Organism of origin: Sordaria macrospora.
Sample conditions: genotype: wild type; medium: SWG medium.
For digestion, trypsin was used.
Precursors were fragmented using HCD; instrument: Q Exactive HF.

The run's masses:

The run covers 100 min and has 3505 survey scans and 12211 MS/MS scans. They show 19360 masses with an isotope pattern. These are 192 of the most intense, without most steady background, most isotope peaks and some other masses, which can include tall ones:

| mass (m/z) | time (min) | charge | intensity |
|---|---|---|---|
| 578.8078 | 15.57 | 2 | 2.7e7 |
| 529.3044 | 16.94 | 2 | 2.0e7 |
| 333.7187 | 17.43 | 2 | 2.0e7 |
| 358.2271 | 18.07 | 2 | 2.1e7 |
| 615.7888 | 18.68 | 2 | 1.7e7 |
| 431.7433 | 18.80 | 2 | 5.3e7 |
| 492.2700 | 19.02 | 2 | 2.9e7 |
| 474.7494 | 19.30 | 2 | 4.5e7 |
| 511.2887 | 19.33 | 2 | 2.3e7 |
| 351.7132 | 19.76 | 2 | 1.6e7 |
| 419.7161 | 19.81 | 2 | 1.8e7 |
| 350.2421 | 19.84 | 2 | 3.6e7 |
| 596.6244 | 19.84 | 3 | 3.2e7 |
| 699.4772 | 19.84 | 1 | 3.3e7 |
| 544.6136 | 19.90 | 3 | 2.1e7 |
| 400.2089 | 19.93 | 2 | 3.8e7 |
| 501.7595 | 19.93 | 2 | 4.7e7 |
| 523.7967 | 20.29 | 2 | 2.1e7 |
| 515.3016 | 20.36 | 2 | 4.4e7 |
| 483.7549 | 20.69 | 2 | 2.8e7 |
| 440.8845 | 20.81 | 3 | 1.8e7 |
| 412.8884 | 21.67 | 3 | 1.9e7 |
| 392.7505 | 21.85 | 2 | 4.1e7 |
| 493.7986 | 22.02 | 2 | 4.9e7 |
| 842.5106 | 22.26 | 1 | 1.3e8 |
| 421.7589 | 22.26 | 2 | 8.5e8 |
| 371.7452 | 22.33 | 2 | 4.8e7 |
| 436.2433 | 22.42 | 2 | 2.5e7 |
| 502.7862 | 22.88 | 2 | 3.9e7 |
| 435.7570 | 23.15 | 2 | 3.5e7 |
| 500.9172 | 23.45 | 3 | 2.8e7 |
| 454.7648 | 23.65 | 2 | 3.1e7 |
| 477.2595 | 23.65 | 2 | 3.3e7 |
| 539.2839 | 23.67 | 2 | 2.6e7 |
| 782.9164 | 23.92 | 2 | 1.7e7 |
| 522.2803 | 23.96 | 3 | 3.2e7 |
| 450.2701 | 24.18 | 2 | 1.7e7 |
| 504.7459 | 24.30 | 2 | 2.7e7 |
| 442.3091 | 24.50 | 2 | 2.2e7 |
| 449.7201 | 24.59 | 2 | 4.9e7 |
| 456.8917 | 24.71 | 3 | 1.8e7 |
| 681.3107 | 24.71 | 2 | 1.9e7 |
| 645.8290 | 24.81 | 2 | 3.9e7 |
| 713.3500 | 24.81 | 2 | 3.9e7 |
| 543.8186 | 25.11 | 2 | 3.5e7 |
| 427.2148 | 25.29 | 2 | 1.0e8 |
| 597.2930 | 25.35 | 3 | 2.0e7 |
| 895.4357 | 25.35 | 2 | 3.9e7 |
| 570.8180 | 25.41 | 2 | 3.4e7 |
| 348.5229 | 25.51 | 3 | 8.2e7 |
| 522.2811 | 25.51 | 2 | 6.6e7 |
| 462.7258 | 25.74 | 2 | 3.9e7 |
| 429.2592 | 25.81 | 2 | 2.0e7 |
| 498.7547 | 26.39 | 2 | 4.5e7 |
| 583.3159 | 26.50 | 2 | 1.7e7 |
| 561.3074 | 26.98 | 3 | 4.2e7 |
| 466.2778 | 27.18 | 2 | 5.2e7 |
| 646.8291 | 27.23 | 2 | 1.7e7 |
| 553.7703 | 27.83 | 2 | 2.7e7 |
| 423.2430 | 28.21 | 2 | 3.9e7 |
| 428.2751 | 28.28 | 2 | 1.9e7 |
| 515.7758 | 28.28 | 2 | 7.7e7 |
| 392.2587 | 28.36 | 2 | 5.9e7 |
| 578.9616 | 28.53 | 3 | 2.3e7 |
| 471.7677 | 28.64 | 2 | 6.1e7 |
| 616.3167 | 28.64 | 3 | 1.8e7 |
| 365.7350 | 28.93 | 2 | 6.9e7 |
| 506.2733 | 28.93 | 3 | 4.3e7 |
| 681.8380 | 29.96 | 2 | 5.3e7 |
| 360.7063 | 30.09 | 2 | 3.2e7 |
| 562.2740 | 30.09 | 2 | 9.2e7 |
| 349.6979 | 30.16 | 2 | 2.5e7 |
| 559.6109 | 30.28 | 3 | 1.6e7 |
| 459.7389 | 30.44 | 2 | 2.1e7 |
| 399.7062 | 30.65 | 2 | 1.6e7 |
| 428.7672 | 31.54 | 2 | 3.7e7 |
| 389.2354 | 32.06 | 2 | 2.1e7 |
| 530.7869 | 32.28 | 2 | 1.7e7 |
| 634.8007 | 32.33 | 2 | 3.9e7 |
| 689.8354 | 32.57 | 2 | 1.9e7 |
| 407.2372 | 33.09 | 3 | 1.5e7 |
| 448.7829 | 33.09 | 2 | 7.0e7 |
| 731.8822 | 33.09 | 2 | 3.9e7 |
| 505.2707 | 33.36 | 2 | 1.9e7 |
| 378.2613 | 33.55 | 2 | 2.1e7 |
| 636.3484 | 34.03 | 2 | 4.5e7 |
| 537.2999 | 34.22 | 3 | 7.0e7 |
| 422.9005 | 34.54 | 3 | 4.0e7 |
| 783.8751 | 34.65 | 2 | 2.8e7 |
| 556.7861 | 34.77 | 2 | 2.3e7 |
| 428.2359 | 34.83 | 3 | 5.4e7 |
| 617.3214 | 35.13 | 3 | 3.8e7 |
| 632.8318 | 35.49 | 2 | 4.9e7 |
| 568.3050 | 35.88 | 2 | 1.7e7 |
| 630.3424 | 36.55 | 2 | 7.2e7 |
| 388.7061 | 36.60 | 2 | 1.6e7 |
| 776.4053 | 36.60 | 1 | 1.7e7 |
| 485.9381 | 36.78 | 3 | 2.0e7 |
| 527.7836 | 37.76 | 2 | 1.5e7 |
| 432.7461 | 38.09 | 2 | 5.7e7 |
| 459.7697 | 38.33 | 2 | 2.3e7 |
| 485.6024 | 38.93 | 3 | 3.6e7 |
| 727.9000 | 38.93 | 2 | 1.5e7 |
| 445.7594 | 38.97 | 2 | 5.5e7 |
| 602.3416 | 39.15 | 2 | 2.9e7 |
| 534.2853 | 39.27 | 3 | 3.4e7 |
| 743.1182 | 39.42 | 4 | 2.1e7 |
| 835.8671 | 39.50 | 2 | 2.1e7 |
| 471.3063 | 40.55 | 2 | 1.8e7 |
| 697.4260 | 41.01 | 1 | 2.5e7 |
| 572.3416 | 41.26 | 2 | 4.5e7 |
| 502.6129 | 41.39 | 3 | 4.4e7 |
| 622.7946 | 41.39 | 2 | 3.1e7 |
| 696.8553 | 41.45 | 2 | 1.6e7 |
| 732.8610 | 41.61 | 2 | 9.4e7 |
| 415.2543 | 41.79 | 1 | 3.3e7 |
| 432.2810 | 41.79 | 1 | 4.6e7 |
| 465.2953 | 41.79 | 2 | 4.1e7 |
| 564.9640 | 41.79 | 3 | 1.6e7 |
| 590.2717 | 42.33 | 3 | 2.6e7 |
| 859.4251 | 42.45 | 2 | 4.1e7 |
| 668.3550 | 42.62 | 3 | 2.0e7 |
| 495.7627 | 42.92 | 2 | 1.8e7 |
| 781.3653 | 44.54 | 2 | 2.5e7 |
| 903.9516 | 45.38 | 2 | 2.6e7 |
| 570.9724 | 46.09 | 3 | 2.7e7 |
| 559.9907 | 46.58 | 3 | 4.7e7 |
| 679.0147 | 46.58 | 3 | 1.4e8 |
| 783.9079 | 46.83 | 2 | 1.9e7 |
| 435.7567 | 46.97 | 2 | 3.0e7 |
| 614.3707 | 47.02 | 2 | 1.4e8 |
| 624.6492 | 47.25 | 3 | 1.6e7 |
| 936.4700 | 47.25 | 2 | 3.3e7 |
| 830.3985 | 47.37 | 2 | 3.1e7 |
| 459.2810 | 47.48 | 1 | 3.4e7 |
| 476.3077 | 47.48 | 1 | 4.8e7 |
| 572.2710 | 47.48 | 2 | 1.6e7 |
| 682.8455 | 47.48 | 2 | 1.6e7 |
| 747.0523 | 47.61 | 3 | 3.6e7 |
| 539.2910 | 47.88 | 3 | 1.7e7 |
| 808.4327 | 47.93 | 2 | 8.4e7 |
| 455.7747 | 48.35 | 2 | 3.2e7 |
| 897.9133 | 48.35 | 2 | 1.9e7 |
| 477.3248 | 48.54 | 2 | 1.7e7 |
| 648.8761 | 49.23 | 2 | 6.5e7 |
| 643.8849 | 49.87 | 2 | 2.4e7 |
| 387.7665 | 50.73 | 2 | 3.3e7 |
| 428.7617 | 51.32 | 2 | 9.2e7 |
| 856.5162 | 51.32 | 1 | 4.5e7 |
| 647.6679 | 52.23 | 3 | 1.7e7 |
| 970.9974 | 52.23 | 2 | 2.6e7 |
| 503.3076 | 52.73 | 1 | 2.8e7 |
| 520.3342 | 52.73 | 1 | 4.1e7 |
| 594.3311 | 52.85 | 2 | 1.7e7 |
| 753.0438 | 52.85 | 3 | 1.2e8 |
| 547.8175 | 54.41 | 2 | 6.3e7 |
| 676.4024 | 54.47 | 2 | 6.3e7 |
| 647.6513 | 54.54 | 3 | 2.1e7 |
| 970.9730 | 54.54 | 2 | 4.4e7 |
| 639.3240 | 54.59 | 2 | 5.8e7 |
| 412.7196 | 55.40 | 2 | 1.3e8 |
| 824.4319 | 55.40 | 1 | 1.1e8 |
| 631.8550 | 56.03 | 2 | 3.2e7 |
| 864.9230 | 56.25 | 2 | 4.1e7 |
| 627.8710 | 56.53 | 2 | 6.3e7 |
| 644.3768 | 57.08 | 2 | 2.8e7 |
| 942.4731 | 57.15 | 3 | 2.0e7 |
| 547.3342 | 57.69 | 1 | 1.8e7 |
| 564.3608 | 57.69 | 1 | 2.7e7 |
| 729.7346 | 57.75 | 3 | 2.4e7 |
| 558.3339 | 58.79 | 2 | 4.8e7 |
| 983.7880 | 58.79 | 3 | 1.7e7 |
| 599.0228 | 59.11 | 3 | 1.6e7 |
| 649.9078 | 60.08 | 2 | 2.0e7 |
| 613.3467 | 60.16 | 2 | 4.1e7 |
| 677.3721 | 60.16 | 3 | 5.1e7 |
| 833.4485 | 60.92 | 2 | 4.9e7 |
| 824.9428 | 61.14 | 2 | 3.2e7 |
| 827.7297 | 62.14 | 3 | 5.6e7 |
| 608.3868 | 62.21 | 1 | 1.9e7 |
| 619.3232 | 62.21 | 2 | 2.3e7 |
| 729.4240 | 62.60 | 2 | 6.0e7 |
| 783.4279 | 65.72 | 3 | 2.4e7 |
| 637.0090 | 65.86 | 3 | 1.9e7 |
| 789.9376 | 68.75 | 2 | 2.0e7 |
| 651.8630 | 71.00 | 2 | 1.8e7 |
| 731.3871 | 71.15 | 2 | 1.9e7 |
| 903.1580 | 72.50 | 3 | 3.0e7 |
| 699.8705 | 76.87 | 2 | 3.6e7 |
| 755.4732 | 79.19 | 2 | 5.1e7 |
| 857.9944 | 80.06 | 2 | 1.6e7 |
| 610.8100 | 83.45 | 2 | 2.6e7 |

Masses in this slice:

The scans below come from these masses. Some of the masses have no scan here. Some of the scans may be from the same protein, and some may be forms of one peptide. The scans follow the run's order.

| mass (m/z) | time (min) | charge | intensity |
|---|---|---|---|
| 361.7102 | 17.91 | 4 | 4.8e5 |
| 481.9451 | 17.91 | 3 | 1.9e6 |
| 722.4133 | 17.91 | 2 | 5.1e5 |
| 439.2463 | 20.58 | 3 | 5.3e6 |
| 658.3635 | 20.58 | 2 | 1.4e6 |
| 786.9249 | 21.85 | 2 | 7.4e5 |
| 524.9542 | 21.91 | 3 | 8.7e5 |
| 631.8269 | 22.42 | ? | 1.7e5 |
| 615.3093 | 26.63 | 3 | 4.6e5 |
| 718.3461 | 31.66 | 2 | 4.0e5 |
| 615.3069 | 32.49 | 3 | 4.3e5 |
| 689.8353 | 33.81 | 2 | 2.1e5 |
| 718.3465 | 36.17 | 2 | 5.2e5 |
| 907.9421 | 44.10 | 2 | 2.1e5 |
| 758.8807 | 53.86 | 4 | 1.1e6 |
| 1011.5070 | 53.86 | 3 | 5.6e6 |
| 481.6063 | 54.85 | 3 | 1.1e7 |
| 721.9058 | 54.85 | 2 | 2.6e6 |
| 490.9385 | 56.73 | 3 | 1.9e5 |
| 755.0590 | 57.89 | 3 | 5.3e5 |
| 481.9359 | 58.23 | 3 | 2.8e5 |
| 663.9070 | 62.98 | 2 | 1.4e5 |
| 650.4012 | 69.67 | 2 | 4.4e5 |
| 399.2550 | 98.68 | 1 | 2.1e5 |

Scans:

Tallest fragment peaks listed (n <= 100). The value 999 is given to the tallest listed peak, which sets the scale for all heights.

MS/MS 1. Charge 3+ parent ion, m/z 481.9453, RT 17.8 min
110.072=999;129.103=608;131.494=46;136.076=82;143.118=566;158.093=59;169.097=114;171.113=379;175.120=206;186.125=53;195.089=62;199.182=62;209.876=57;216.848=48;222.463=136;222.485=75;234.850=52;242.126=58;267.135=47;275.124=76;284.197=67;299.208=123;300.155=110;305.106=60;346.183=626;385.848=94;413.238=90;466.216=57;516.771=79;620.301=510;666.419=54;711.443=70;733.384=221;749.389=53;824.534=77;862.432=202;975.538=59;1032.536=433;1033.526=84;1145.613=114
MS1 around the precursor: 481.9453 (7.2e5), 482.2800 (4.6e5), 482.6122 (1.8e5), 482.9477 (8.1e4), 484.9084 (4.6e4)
Best hit: KGIIGLEIHHGNR (prob. 0.99)
Source protein: Large ribosomal subunit protein uL6 alpha-beta domain-containing protein (SMACR_04274, A0A8S9A2S4)
Ions assigned: 175.120 (y1); 346.183 (y3); 242.126 (y4++); 620.301 (y5); 733.384 (y6); 862.432 (y7); 1032.536 (y9); 516.771 (y9++); 1145.613 (y10); 186.125 (b2); 299.208 (b3); 711.443 (b7); 824.534 (b8); 158.093 (y1-NH3); 466.216 (y4-NH3); 169.097 (b2-NH3); 143.118 (internal-GI-CO); 171.113 (internal-GI); 195.089 (internal-HG); 275.124 (internal-HH); 284.197 (internal-GII); 300.155 (internal-GLE); 413.238 (internal-IGLE); 110.072 (immonium H)

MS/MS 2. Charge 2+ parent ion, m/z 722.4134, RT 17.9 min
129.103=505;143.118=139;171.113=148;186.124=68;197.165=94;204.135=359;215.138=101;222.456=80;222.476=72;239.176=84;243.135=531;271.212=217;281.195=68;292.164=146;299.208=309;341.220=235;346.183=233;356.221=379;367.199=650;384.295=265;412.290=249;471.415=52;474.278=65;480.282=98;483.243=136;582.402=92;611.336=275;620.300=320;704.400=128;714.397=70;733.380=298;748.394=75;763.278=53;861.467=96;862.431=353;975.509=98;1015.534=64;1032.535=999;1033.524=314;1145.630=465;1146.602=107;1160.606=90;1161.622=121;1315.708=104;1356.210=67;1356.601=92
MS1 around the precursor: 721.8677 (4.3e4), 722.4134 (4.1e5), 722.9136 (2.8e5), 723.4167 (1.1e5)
Same neutral mass as scan 1, in a different charge state and at about the same time. Recurring here: scan 1's b2, b3, y3, y5, y6, y7, y9 and y10.
Best hit: KGIIGLEIHHGNR (prob. 0.99)
Source protein: Large ribosomal subunit protein uL6 alpha-beta domain-containing protein (SMACR_04274, A0A8S9A2S4)
Ions assigned: 346.183 (y3); 483.243 (y4); 620.300 (y5); 733.380 (y6); 367.199 (y6++); 862.431 (y7); 975.509 (y8); 1032.535 (y9); 1145.630 (y10); 1315.708 (y12); 186.124 (b2); 299.208 (b3); 412.290 (b4); 582.402 (b6); 356.221 (b7++); 281.195 (b3-H2O); 271.212 (a3); 384.295 (a4); 143.118 (internal-GI-CO); 171.113 (internal-GI); 215.138 (internal-LE-CO); 243.135 (internal-LE); 341.220 (internal-GIIG)

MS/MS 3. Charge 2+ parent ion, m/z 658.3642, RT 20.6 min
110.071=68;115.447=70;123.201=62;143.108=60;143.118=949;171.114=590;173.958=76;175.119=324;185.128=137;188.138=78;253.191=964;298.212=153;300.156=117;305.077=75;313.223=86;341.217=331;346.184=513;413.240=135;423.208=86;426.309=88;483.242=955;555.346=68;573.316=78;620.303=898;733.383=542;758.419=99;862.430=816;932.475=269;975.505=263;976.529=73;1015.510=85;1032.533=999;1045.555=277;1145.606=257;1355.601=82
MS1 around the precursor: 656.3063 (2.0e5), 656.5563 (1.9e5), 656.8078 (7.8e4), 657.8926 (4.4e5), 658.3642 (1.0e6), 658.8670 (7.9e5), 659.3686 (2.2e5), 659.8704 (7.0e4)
Compared with scan 2, this peptide measures about 128.10 Da lighter. Shared peaks include scan 2's y3, y4, y5, y6, y7, y8, y9 and y10. Moved by the same mass: that scan's b3 to 171.114 (b2 here).
Best hit: GIIGLEIHHGNR (prob. 0.99)
Source protein: Large ribosomal subunit protein uL6 alpha-beta domain-containing protein (SMACR_04274, A0A8S9A2S4)
Ions assigned: 175.119 (y1); 346.184 (y3); 483.242 (y4); 620.303 (y5); 733.383 (y6); 862.430 (y7); 975.505 (y8); 1032.533 (y9); 1145.606 (y10); 573.316 (y10++); 171.114 (b2); 341.217 (b4); 423.208 (y7-NH3++); 1015.510 (y9-NH3); 143.118 (a2); 313.223 (a4); 300.156 (internal-GLE); 413.240 (internal-IGLE); 110.071 (immonium H)

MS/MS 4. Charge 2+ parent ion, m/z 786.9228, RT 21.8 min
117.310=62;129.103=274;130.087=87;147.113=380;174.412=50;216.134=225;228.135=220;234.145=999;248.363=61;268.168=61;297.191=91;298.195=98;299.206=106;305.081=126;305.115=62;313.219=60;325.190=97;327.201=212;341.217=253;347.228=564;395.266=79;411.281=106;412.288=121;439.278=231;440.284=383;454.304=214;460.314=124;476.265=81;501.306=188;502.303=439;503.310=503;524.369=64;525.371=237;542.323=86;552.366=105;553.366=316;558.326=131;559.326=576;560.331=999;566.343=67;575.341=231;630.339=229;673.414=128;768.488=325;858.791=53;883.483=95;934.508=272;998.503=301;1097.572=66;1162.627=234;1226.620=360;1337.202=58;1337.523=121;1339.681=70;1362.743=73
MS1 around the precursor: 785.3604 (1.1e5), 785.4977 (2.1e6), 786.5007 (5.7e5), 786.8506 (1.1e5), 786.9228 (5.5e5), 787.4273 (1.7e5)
Best hit: RVVM[Oxidation]QPGVDVEISK (prob. 0.99)
Source protein: Large ribosomal subunit protein uL6 alpha-beta domain-containing protein (SMACR_04274, A0A8S9A2S4)
Ions assigned: 147.113 (y1); 234.145 (y2); 347.228 (y3); 476.265 (y4); 575.341 (y5); 630.339 (b5); 883.483 (b8); 998.503 (b9); 1097.572 (b10); 1226.620 (b11); 129.103 (y1-H2O); 130.087 (y1-NH3); 216.134 (y2-H2O); 566.343 (b5-CH4SO); 934.508 (b9-CH4SO); 1162.627 (b11-CH4SO); 1362.743 (b13-CH4SO)

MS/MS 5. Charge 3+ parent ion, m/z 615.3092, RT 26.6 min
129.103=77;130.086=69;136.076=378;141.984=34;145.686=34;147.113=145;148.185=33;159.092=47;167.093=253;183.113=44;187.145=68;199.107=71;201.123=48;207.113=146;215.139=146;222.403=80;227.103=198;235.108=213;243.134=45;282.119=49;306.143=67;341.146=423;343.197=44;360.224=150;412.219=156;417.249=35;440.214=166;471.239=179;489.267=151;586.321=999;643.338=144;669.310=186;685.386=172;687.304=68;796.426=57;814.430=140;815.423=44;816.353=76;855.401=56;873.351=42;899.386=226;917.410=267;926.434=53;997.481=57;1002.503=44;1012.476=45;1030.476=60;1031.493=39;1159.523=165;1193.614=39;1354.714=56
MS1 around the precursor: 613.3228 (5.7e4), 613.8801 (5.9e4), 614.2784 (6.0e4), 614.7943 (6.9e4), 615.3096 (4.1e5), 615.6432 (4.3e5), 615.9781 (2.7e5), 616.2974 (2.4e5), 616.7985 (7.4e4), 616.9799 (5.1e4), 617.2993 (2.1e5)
Best hit: YIH[Carbamidomethyl]SEETLEVPENVK (prob. 0.40); else [Carbamidomethyl]-YIHSEETLEVPENVK (prob. 0.30)
Source protein: Large ribosomal subunit protein uL6 alpha-beta domain-containing protein (SMACR_04274, A0A8S9A2S4), if the peptide is right
Ions assigned, assuming the first: 147.113 (y1); 360.224 (y3); 489.267 (y4); 586.321 (y5); 685.386 (y6); 343.197 (y6++); 814.430 (y7); 471.239 (b3); 687.304 (b5); 816.353 (b6); 917.410 (b7); 1030.476 (b8); 1159.523 (b9); 129.103 (y1-H2O); 130.086 (y1-NH3); 796.426 (y7-H2O); 899.386 (b7-H2O); 1012.476 (b8-H2O); 187.145 (internal-TL-CO); 199.107 (internal-PE-CO); 215.139 (internal-TL); 227.103 (internal-PE); 243.134 (internal-LE); 282.119 (internal-H[Carbamidomethyl]S); 341.146 (internal-PEN); 440.214 (internal-VPEN); 136.076 (immonium Y)

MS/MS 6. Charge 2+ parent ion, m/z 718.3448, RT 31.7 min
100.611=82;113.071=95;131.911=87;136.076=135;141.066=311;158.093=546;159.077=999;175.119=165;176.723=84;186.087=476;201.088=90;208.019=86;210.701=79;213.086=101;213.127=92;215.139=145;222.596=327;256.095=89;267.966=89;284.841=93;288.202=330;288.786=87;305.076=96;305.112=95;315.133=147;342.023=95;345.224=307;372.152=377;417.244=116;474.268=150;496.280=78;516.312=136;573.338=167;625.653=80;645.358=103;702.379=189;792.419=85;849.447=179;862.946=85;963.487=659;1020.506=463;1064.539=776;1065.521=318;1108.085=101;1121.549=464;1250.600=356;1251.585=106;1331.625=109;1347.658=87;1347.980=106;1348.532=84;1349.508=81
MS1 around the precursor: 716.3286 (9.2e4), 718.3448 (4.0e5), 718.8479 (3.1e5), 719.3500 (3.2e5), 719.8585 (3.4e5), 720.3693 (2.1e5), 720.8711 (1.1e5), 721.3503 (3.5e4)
Best hit: NAETGNFEVE[Carbamidomethyl]IR (prob. 0.50); else NAETGNFE[Carbamidomethyl]VEIR (prob. 0.20)
Source protein: Large ribosomal subunit protein uL6 alpha-beta domain-containing protein (SMACR_04274, A0A8S9A2S4), if the peptide is right
Ions assigned, assuming the first: 175.119 (y1); 288.202 (y2); 474.268 (y3); 573.338 (y4); 702.379 (y5); 849.447 (y6); 963.487 (y7); 1020.506 (y8); 1121.549 (y9); 1250.600 (y10); 186.087 (b2); 315.133 (b3); 158.093 (a2)

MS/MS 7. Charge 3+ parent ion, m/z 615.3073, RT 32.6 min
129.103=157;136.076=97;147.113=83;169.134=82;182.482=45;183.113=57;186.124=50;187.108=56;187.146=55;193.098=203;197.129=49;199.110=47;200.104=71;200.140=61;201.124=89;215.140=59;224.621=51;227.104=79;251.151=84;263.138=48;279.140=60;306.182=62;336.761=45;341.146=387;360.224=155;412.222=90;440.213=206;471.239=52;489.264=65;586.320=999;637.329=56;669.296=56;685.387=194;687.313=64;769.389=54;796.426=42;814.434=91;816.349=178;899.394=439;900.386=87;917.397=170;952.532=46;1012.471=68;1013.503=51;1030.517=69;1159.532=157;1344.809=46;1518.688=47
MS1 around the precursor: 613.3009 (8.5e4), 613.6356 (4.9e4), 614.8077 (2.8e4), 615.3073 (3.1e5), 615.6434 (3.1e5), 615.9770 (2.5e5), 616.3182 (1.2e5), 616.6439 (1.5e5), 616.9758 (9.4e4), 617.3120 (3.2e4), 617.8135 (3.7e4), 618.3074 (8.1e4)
Best hit: YIH[Carbamidomethyl]SEETLEVPENVK (prob. 0.45); else [Carbamidomethyl]-YIHSEETLEVPENVK (prob. 0.25)
Source protein: Large ribosomal subunit protein uL6 alpha-beta domain-containing protein (SMACR_04274, A0A8S9A2S4), if the peptide is right
Ions assigned, assuming the first: 147.113 (y1); 360.224 (y3); 489.264 (y4); 586.320 (y5); 685.387 (y6); 814.434 (y7); 471.239 (b3); 687.313 (b5); 816.349 (b6); 917.397 (b7); 1159.532 (b9); 129.103 (y1-H2O); 796.426 (y7-H2O); 669.296 (b5-H2O); 899.394 (b7-H2O); 1012.471 (b8-H2O); 169.134 (internal-VP-CO); 187.146 (internal-TL-CO); 197.129 (internal-VP); 199.110 (internal-PE-CO); 215.140 (internal-TL); 227.104 (internal-PE); 341.146 (internal-PEN); 440.213 (internal-VPEN); 136.076 (immonium Y)

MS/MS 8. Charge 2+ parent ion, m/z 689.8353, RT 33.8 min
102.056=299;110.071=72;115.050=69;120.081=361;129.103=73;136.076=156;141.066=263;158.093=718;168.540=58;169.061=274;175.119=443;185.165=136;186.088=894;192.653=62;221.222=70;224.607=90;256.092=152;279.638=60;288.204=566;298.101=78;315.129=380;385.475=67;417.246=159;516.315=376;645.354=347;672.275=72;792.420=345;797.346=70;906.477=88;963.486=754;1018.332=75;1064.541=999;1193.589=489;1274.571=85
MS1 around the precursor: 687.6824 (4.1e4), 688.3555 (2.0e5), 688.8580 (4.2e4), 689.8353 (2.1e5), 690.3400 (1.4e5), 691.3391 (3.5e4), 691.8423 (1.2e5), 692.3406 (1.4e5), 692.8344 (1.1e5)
Best hit: NAETGNFEVEIR (prob. 0.99)
Source protein: Large ribosomal subunit protein uL6 alpha-beta domain-containing protein (SMACR_04274, A0A8S9A2S4)
Ions assigned: 175.119 (y1); 288.204 (y2); 417.246 (y3); 516.315 (y4); 645.354 (y5); 792.420 (y6); 906.477 (y7); 963.486 (y8); 1064.541 (y9); 1193.589 (y10); 186.088 (b2); 315.129 (b3); 169.061 (b2-NH3); 298.101 (b3-NH3); 158.093 (a2); 102.056 (immonium E); 120.081 (immonium F)

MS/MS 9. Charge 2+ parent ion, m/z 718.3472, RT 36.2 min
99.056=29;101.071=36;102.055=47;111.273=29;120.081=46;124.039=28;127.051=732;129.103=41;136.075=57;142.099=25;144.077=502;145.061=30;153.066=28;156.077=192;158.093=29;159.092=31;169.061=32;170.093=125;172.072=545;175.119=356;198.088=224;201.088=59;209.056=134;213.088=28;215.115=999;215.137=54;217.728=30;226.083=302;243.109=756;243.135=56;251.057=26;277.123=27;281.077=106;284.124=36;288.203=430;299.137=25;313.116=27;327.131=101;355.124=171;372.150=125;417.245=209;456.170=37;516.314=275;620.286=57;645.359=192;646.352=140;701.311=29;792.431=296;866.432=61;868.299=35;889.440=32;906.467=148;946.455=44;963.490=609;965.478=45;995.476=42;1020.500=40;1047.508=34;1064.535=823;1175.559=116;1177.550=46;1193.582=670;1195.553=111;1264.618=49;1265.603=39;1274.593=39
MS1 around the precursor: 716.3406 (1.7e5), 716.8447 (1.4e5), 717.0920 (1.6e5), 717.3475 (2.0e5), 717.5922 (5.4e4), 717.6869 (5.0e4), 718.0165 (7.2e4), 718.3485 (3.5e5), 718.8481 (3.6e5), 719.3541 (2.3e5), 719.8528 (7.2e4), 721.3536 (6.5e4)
Against scan 8, the neutral mass is about 57.02 Da heavier. Shared peaks include scan 8's y3, y4, y5, y6, y7, y8, y9 and y10. Shifted by that mass: that scan's b2 to 243.109, b3 to 372.150.
Best hit: [Carbamidomethyl]-NAETGNFEVEIR (prob. 0.80)
Source protein: Large ribosomal subunit protein uL6 alpha-beta domain-containing protein (SMACR_04274, A0A8S9A2S4), if the peptide is right
Ions assigned: 175.119 (y1); 288.203 (y2); 417.245 (y3); 516.314 (y4); 645.359 (y5); 792.431 (y6); 906.467 (y7); 963.490 (y8); 1064.535 (y9); 1193.582 (y10); 1264.618 (y11); 172.072 (b1); 243.109 (b2); 372.150 (b3); 158.093 (y1-NH3); 889.440 (y7-NH3); 946.455 (y8-NH3); 1047.508 (y9-NH3); 1175.559 (y10-H2O); 226.083 (b2-NH3); 355.124 (b3-NH3); 456.170 (b4-NH3); 144.077 (a1); 215.115 (a2); 201.088 (internal-AE); 215.137 (internal-EI-CO); 243.135 (internal-EI); 102.055 (immonium E); 120.081 (immonium F)

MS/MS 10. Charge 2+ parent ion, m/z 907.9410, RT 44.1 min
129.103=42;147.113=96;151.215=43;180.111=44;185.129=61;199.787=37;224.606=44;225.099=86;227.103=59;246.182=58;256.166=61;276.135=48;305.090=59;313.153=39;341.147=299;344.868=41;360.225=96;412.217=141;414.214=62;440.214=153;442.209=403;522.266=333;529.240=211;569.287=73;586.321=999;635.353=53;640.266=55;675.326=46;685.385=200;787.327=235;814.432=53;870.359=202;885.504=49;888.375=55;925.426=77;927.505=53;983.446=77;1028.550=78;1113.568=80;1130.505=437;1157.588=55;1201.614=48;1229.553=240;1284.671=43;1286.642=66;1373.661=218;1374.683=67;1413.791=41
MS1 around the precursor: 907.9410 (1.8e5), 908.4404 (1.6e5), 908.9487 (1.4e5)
Best hit: [Formyl]-YIHSEETLEVPENVK (prob. 0.90)
Source protein: Large ribosomal subunit protein uL6 alpha-beta domain-containing protein (SMACR_04274, A0A8S9A2S4)
Ions assigned: 147.113 (y1); 246.182 (y2); 360.225 (y3); 586.321 (y5); 685.385 (y6); 814.432 (y7); 927.505 (y8); 1028.550 (y9); 1157.588 (y10); 1286.642 (y11); 1373.661 (y12); 442.209 (b3); 529.240 (b4); 787.327 (b6); 888.375 (b7); 1130.505 (b9); 1229.553 (b10); 129.103 (y1-H2O); 569.287 (y5-NH3); 640.266 (b5-H2O); 870.359 (b7-H2O); 983.446 (b8-H2O); 414.214 (a3); 225.099 (internal-HS); 227.103 (internal-PE); 341.147 (internal-PEN); 440.214 (internal-VPEN)

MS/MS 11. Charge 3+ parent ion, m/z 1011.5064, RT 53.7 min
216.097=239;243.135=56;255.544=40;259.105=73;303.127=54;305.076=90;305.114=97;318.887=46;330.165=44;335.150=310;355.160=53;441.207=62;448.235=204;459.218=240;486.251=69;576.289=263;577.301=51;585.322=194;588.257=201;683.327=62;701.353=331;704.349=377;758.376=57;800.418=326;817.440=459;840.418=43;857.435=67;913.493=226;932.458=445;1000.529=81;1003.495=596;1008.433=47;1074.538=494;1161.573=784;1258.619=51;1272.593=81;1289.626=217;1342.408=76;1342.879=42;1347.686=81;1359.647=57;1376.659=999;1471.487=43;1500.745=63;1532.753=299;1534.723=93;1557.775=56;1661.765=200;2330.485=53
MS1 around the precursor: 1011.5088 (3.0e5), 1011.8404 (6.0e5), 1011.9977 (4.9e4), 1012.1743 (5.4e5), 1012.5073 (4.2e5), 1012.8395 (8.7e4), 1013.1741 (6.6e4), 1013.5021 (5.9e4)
Best hit: SQKDELVLSGNSLEGVSQSAADIQQIC[Carbamidomethyl]R (prob. 0.99)
Source protein: Large ribosomal subunit protein uL6 alpha-beta domain-containing protein (SMACR_04274, A0A8S9A2S4)
Ions assigned: 335.150 (y2); 448.235 (y3); 576.289 (y4); 704.349 (y5); 817.440 (y6); 932.458 (y7); 1003.495 (y8); 1074.538 (y9); 1161.573 (y10); 1289.626 (y11); 1376.659 (y12); 1532.753 (y14); 1661.765 (y15); 216.097 (b2); 459.218 (b4); 588.257 (b5); 701.353 (b6); 800.418 (b7); 913.493 (b8); 1000.529 (b9); 1258.619 (b12); 1500.745 (b14); 1557.775 (b15); 1272.593 (y11-NH3); 1359.647 (y12-NH3); 758.376 (y14-NH3++); 441.207 (b4-H2O); 683.327 (b6-H2O); 577.301 (b11-H2O++); 243.135 (internal-EL); 259.105 (internal-SGN); 303.127 (internal-SQS); 330.165 (internal-SLE); 486.251 (internal-KDEL)

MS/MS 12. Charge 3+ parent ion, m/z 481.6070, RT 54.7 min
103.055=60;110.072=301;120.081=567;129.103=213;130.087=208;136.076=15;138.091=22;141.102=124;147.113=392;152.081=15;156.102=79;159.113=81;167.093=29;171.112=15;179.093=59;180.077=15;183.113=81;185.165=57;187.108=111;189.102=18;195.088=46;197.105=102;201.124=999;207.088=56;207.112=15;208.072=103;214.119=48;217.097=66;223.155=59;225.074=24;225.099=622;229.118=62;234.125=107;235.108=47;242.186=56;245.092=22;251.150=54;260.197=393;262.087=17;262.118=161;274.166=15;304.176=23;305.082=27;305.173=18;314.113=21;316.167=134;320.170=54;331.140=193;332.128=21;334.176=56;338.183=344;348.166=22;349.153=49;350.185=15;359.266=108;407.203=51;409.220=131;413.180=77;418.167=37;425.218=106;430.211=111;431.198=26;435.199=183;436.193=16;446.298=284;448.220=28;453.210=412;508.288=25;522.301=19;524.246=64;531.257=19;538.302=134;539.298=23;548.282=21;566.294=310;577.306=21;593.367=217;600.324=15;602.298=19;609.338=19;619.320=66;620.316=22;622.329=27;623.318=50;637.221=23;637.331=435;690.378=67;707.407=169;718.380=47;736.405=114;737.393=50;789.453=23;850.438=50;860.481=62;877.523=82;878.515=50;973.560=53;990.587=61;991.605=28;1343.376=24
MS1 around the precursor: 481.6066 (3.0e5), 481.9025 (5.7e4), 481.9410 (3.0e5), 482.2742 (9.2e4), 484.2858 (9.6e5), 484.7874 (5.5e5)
Best hit: DLSHIAVNFSVIK (prob. 0.99)
Source protein: Large ribosomal subunit protein uL6 alpha-beta domain-containing protein (SMACR_04274, A0A8S9A2S4)
Ions assigned: 147.113 (y1); 260.197 (y2); 359.266 (y3); 446.298 (y4); 593.367 (y5); 707.407 (y6); 877.523 (y8); 229.118 (b2); 453.210 (b4); 566.294 (b5); 637.331 (b6); 736.405 (b7); 850.438 (b8); 129.103 (y1-H2O); 130.087 (y1-NH3); 242.186 (y2-H2O); 690.378 (y6-NH3); 789.453 (y7-NH3); 435.199 (b4-H2O); 548.282 (b5-H2O); 619.320 (b6-H2O); 201.124 (a2); 425.218 (a4); 538.302 (a5); 609.338 (a6); 159.113 (internal-SV-CO); 171.112 (internal-AV); 187.108 (internal-SV); 197.105 (internal-SH-CO); 207.088 (internal-SH-H2O); 207.112 (internal-FS-CO); 214.119 (internal-VN); 217.097 (internal-FS-H2O); 223.155 (internal-HI-CO); 225.099 (internal-SH); 234.125 (internal-NF-CO); 235.108 (internal-FS); 251.150 (internal-HI); 262.118 (internal-NF); 316.167 (internal-FSV-H2O); 320.170 (internal-LSH-H2O); 331.140 (internal-NFS-H2O); 334.176 (internal-FSV); 338.183 (internal-LSH); 349.153 (internal-NFS); 409.220 (internal-SHIA); 448.220 (internal-VNFS); 110.072 (immonium H); 120.081 (immonium F)

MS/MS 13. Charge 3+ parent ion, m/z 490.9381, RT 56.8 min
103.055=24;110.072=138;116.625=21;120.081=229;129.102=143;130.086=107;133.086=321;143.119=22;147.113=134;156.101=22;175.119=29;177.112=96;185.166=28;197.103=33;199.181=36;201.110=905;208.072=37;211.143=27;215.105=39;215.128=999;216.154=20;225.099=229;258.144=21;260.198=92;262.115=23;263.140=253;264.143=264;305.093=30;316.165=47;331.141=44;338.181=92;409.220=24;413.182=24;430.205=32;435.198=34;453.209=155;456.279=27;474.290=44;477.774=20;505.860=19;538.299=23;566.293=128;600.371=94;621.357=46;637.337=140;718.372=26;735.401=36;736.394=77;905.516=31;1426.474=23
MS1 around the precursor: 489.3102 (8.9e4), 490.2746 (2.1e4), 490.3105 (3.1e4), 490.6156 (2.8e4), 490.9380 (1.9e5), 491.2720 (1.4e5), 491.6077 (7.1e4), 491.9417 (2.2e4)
Compared with scan 12, the neutral mass is about 27.99 Da heavier. Shared peaks include that scan's b4, b5, b6, b7, y1 and y2. Shifted by that mass: scan 12's y4 to 474.290, y5 to 621.357, y6 to 735.401, y8 to 905.516.
Best hit: DLSHIAVNFS[Formyl]VIK (prob. 0.90)
Source protein: Large ribosomal subunit protein uL6 alpha-beta domain-containing protein (SMACR_04274, A0A8S9A2S4)
Ions assigned: 147.113 (y1); 260.198 (y2); 474.290 (y4); 621.357 (y5); 735.401 (y6); 905.516 (y8); 453.209 (b4); 566.293 (b5); 637.337 (b6); 736.394 (b7); 129.102 (y1-H2O); 130.086 (y1-NH3); 456.279 (y4-H2O); 718.372 (y6-NH3); 409.220 (y7-NH3++); 435.198 (b4-H2O); 538.299 (a5); 338.181 (internal-LSH); 110.072 (immonium H); 120.081 (immonium F)

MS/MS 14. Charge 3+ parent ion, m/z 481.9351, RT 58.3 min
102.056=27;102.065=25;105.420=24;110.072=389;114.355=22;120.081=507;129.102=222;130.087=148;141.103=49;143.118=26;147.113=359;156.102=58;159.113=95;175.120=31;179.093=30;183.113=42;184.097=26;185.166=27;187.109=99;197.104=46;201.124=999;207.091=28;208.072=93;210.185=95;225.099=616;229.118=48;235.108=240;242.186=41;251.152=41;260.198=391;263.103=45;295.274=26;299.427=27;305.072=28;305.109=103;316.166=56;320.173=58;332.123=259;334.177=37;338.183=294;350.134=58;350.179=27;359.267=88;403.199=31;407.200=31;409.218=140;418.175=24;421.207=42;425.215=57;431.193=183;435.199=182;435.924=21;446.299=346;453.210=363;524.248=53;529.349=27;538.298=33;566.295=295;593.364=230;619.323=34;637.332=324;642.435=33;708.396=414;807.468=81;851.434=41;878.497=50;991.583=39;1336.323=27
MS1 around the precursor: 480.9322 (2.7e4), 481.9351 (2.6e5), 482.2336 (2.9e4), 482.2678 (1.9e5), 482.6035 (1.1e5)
Relative to scan 12, the neutral mass is about 0.98 Da heavier. Shared peaks include that scan's b4, b5, b6, y1, y2, y3, y4 and y5. Shifted by that mass: that scan's b8 to 851.434, y6 to 708.396, y8 to 878.497.
Best hit: DLSHIAVN[Deamidated]FSVIK (prob. 0.99)
Source protein: Large ribosomal subunit protein uL6 alpha-beta domain-containing protein (SMACR_04274, A0A8S9A2S4)
Ions assigned: 147.113 (y1); 260.198 (y2); 359.267 (y3); 446.299 (y4); 593.364 (y5); 708.396 (y6); 807.468 (y7); 878.497 (y8); 991.583 (y9); 229.118 (b2); 453.210 (b4); 566.295 (b5); 637.332 (b6); 851.434 (b8); 129.102 (y1-H2O); 130.087 (y1-NH3); 242.186 (y2-H2O); 435.199 (b4-H2O); 619.323 (b6-H2O); 201.124 (a2); 425.215 (a4); 538.298 (a5); 159.113 (internal-SV-CO); 187.109 (internal-SV); 197.104 (internal-SH-CO); 225.099 (internal-SH); 235.108 (internal-FS); 251.152 (internal-HI); 263.103 (internal-N[Deamidated]F); 316.166 (internal-FSV-H2O); 320.173 (internal-LSH-H2O); 332.123 (internal-N[Deamidated]FS-H2O); 334.177 (internal-FSV); 338.183 (internal-LSH); 350.134 (internal-N[Deamidated]FS); 409.218 (internal-SHIA); 110.072 (immonium H); 120.081 (immonium F)

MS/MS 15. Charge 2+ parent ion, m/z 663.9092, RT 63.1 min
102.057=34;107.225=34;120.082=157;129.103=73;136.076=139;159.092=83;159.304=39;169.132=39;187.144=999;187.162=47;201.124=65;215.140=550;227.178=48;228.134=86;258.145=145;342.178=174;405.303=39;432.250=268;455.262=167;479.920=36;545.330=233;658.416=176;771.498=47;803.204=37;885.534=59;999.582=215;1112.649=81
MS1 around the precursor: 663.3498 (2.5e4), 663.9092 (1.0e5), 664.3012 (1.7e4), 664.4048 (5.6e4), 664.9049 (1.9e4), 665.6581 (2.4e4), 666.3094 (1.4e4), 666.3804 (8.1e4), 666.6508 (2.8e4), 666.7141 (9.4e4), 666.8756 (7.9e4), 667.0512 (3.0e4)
Best hit: TLINNLIIGVT[Formyl]K (prob. 0.90)
Source protein: Large ribosomal subunit protein uL6 alpha-beta domain-containing protein (SMACR_04274, A0A8S9A2S4)
Ions assigned: 432.250 (y4); 545.330 (y5); 658.416 (y6); 771.498 (y7); 885.534 (y8); 999.582 (y9); 1112.649 (y10); 215.140 (b2); 129.103 (y1-H2O); 258.145 (y2-H2O); 187.144 (a2); 228.134 (internal-IN); 342.178 (internal-INN); 455.262 (internal-LINN)

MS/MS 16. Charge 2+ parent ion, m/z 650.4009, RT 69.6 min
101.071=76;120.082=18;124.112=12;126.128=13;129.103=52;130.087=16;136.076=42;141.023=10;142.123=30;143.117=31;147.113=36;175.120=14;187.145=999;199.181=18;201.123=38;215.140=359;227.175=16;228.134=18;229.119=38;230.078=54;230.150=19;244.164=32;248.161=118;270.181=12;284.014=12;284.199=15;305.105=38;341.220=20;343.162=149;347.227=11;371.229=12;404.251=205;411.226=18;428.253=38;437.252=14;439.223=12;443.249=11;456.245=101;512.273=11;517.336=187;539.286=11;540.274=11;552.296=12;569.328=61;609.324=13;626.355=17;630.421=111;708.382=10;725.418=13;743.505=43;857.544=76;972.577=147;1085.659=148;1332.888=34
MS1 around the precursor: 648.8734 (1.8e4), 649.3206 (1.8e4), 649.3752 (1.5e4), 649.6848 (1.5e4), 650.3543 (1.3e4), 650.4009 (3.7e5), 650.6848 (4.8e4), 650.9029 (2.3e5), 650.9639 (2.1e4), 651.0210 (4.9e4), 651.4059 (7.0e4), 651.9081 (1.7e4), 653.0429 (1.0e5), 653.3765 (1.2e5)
Best hit: TLIN[Deamidated]NLIIGVTK (prob. 0.99)
Source protein: Large ribosomal subunit protein uL6 alpha-beta domain-containing protein (SMACR_04274, A0A8S9A2S4)
Ions assigned: 147.113 (y1); 248.161 (y2); 347.227 (y3); 404.251 (y4); 517.336 (y5); 630.421 (y6); 743.505 (y7); 857.544 (y8); 972.577 (y9); 1085.659 (y10); 215.140 (b2); 443.249 (b4); 129.103 (y1-H2O); 130.087 (y1-NH3); 230.150 (y2-H2O); 539.286 (b5-H2O); 187.145 (a2); 199.181 (internal-LI-CO); 201.123 (internal-VT); 227.175 (internal-LI); 228.134 (internal-NL); 229.119 (internal-IN[Deamidated]); 230.078 (internal-N[Deamidated]N); 270.181 (internal-IGV); 284.199 (internal-IIG); 341.220 (internal-NLI); 343.162 (internal-IN[Deamidated]N); 371.229 (internal-IGVT); 456.245 (internal-LIN[Deamidated]N)

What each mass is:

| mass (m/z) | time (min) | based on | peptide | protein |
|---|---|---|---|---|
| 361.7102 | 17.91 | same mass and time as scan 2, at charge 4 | KGIIGLEIHHGNR | Large ribosomal subunit protein uL6 alpha-beta domain-containing protein (A0A8S9A2S4) |
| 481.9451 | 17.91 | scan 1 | KGIIGLEIHHGNR | Large ribosomal subunit protein uL6 alpha-beta domain-containing protein (A0A8S9A2S4) |
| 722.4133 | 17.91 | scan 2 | KGIIGLEIHHGNR | Large ribosomal subunit protein uL6 alpha-beta domain-containing protein (A0A8S9A2S4) |
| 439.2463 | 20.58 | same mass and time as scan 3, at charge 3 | GIIGLEIHHGNR | Large ribosomal subunit protein uL6 alpha-beta domain-containing protein (A0A8S9A2S4) |
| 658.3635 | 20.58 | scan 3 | GIIGLEIHHGNR | Large ribosomal subunit protein uL6 alpha-beta domain-containing protein (A0A8S9A2S4) |
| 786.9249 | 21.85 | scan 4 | RVVM[Oxidation]QPGVDVEISK | Large ribosomal subunit protein uL6 alpha-beta domain-containing protein (A0A8S9A2S4) |
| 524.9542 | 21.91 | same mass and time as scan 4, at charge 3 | RVVM[Oxidation]QPGVDVEISK | Large ribosomal subunit protein uL6 alpha-beta domain-containing protein (A0A8S9A2S4) |
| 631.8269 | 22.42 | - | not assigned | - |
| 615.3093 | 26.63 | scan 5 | YIH[Carbamidomethyl]SEETLEVPENVK (only a guess) | Large ribosomal subunit protein uL6 alpha-beta domain-containing protein (A0A8S9A2S4), if the peptide is right |
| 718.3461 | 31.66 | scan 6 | NAETGNFEVE[Carbamidomethyl]IR (uncertain) | Large ribosomal subunit protein uL6 alpha-beta domain-containing protein (A0A8S9A2S4), if the peptide is right |
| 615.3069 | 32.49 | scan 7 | YIH[Carbamidomethyl]SEETLEVPENVK (only a guess) | Large ribosomal subunit protein uL6 alpha-beta domain-containing protein (A0A8S9A2S4), if the peptide is right |
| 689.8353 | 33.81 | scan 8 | NAETGNFEVEIR | Large ribosomal subunit protein uL6 alpha-beta domain-containing protein (A0A8S9A2S4) |
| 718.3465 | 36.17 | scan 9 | [Carbamidomethyl]-NAETGNFEVEIR (uncertain) | Large ribosomal subunit protein uL6 alpha-beta domain-containing protein (A0A8S9A2S4), if the peptide is right |
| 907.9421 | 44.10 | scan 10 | [Formyl]-YIHSEETLEVPENVK | Large ribosomal subunit protein uL6 alpha-beta domain-containing protein (A0A8S9A2S4) |
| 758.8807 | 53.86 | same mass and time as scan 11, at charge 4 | SQKDELVLSGNSLEGVSQSAADIQQIC[Carbamidomethyl]R | Large ribosomal subunit protein uL6 alpha-beta domain-containing protein (A0A8S9A2S4) |
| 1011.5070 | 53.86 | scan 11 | SQKDELVLSGNSLEGVSQSAADIQQIC[Carbamidomethyl]R | Large ribosomal subunit protein uL6 alpha-beta domain-containing protein (A0A8S9A2S4) |
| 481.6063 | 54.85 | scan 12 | DLSHIAVNFSVIK | Large ribosomal subunit protein uL6 alpha-beta domain-containing protein (A0A8S9A2S4) |
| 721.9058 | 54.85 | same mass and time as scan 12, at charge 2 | DLSHIAVNFSVIK | Large ribosomal subunit protein uL6 alpha-beta domain-containing protein (A0A8S9A2S4) |
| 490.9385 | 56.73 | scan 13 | DLSHIAVNFS[Formyl]VIK | Large ribosomal subunit protein uL6 alpha-beta domain-containing protein (A0A8S9A2S4) |
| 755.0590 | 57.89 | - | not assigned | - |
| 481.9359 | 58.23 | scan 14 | DLSHIAVN[Deamidated]FSVIK | Large ribosomal subunit protein uL6 alpha-beta domain-containing protein (A0A8S9A2S4) |
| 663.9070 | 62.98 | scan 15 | TLINNLIIGVT[Formyl]K | Large ribosomal subunit protein uL6 alpha-beta domain-containing protein (A0A8S9A2S4) |
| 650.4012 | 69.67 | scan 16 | TLIN[Deamidated]NLIIGVTK | Large ribosomal subunit protein uL6 alpha-beta domain-containing protein (A0A8S9A2S4) |
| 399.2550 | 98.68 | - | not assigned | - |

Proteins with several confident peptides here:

- Scans 1, 2, 3, 4, 8, 10, 11, 12, 13, 14, 15 and 16: 8 peptides of Large ribosomal subunit protein uL6 alpha-beta domain-containing protein (SMACR_04274, A0A8S9A2S4). These scans cover residues 3-17, 37-62, 73-84, 106-117 and 127-168 of its 193 residues. Scans 5, 6, 7 and 9 may belong here too.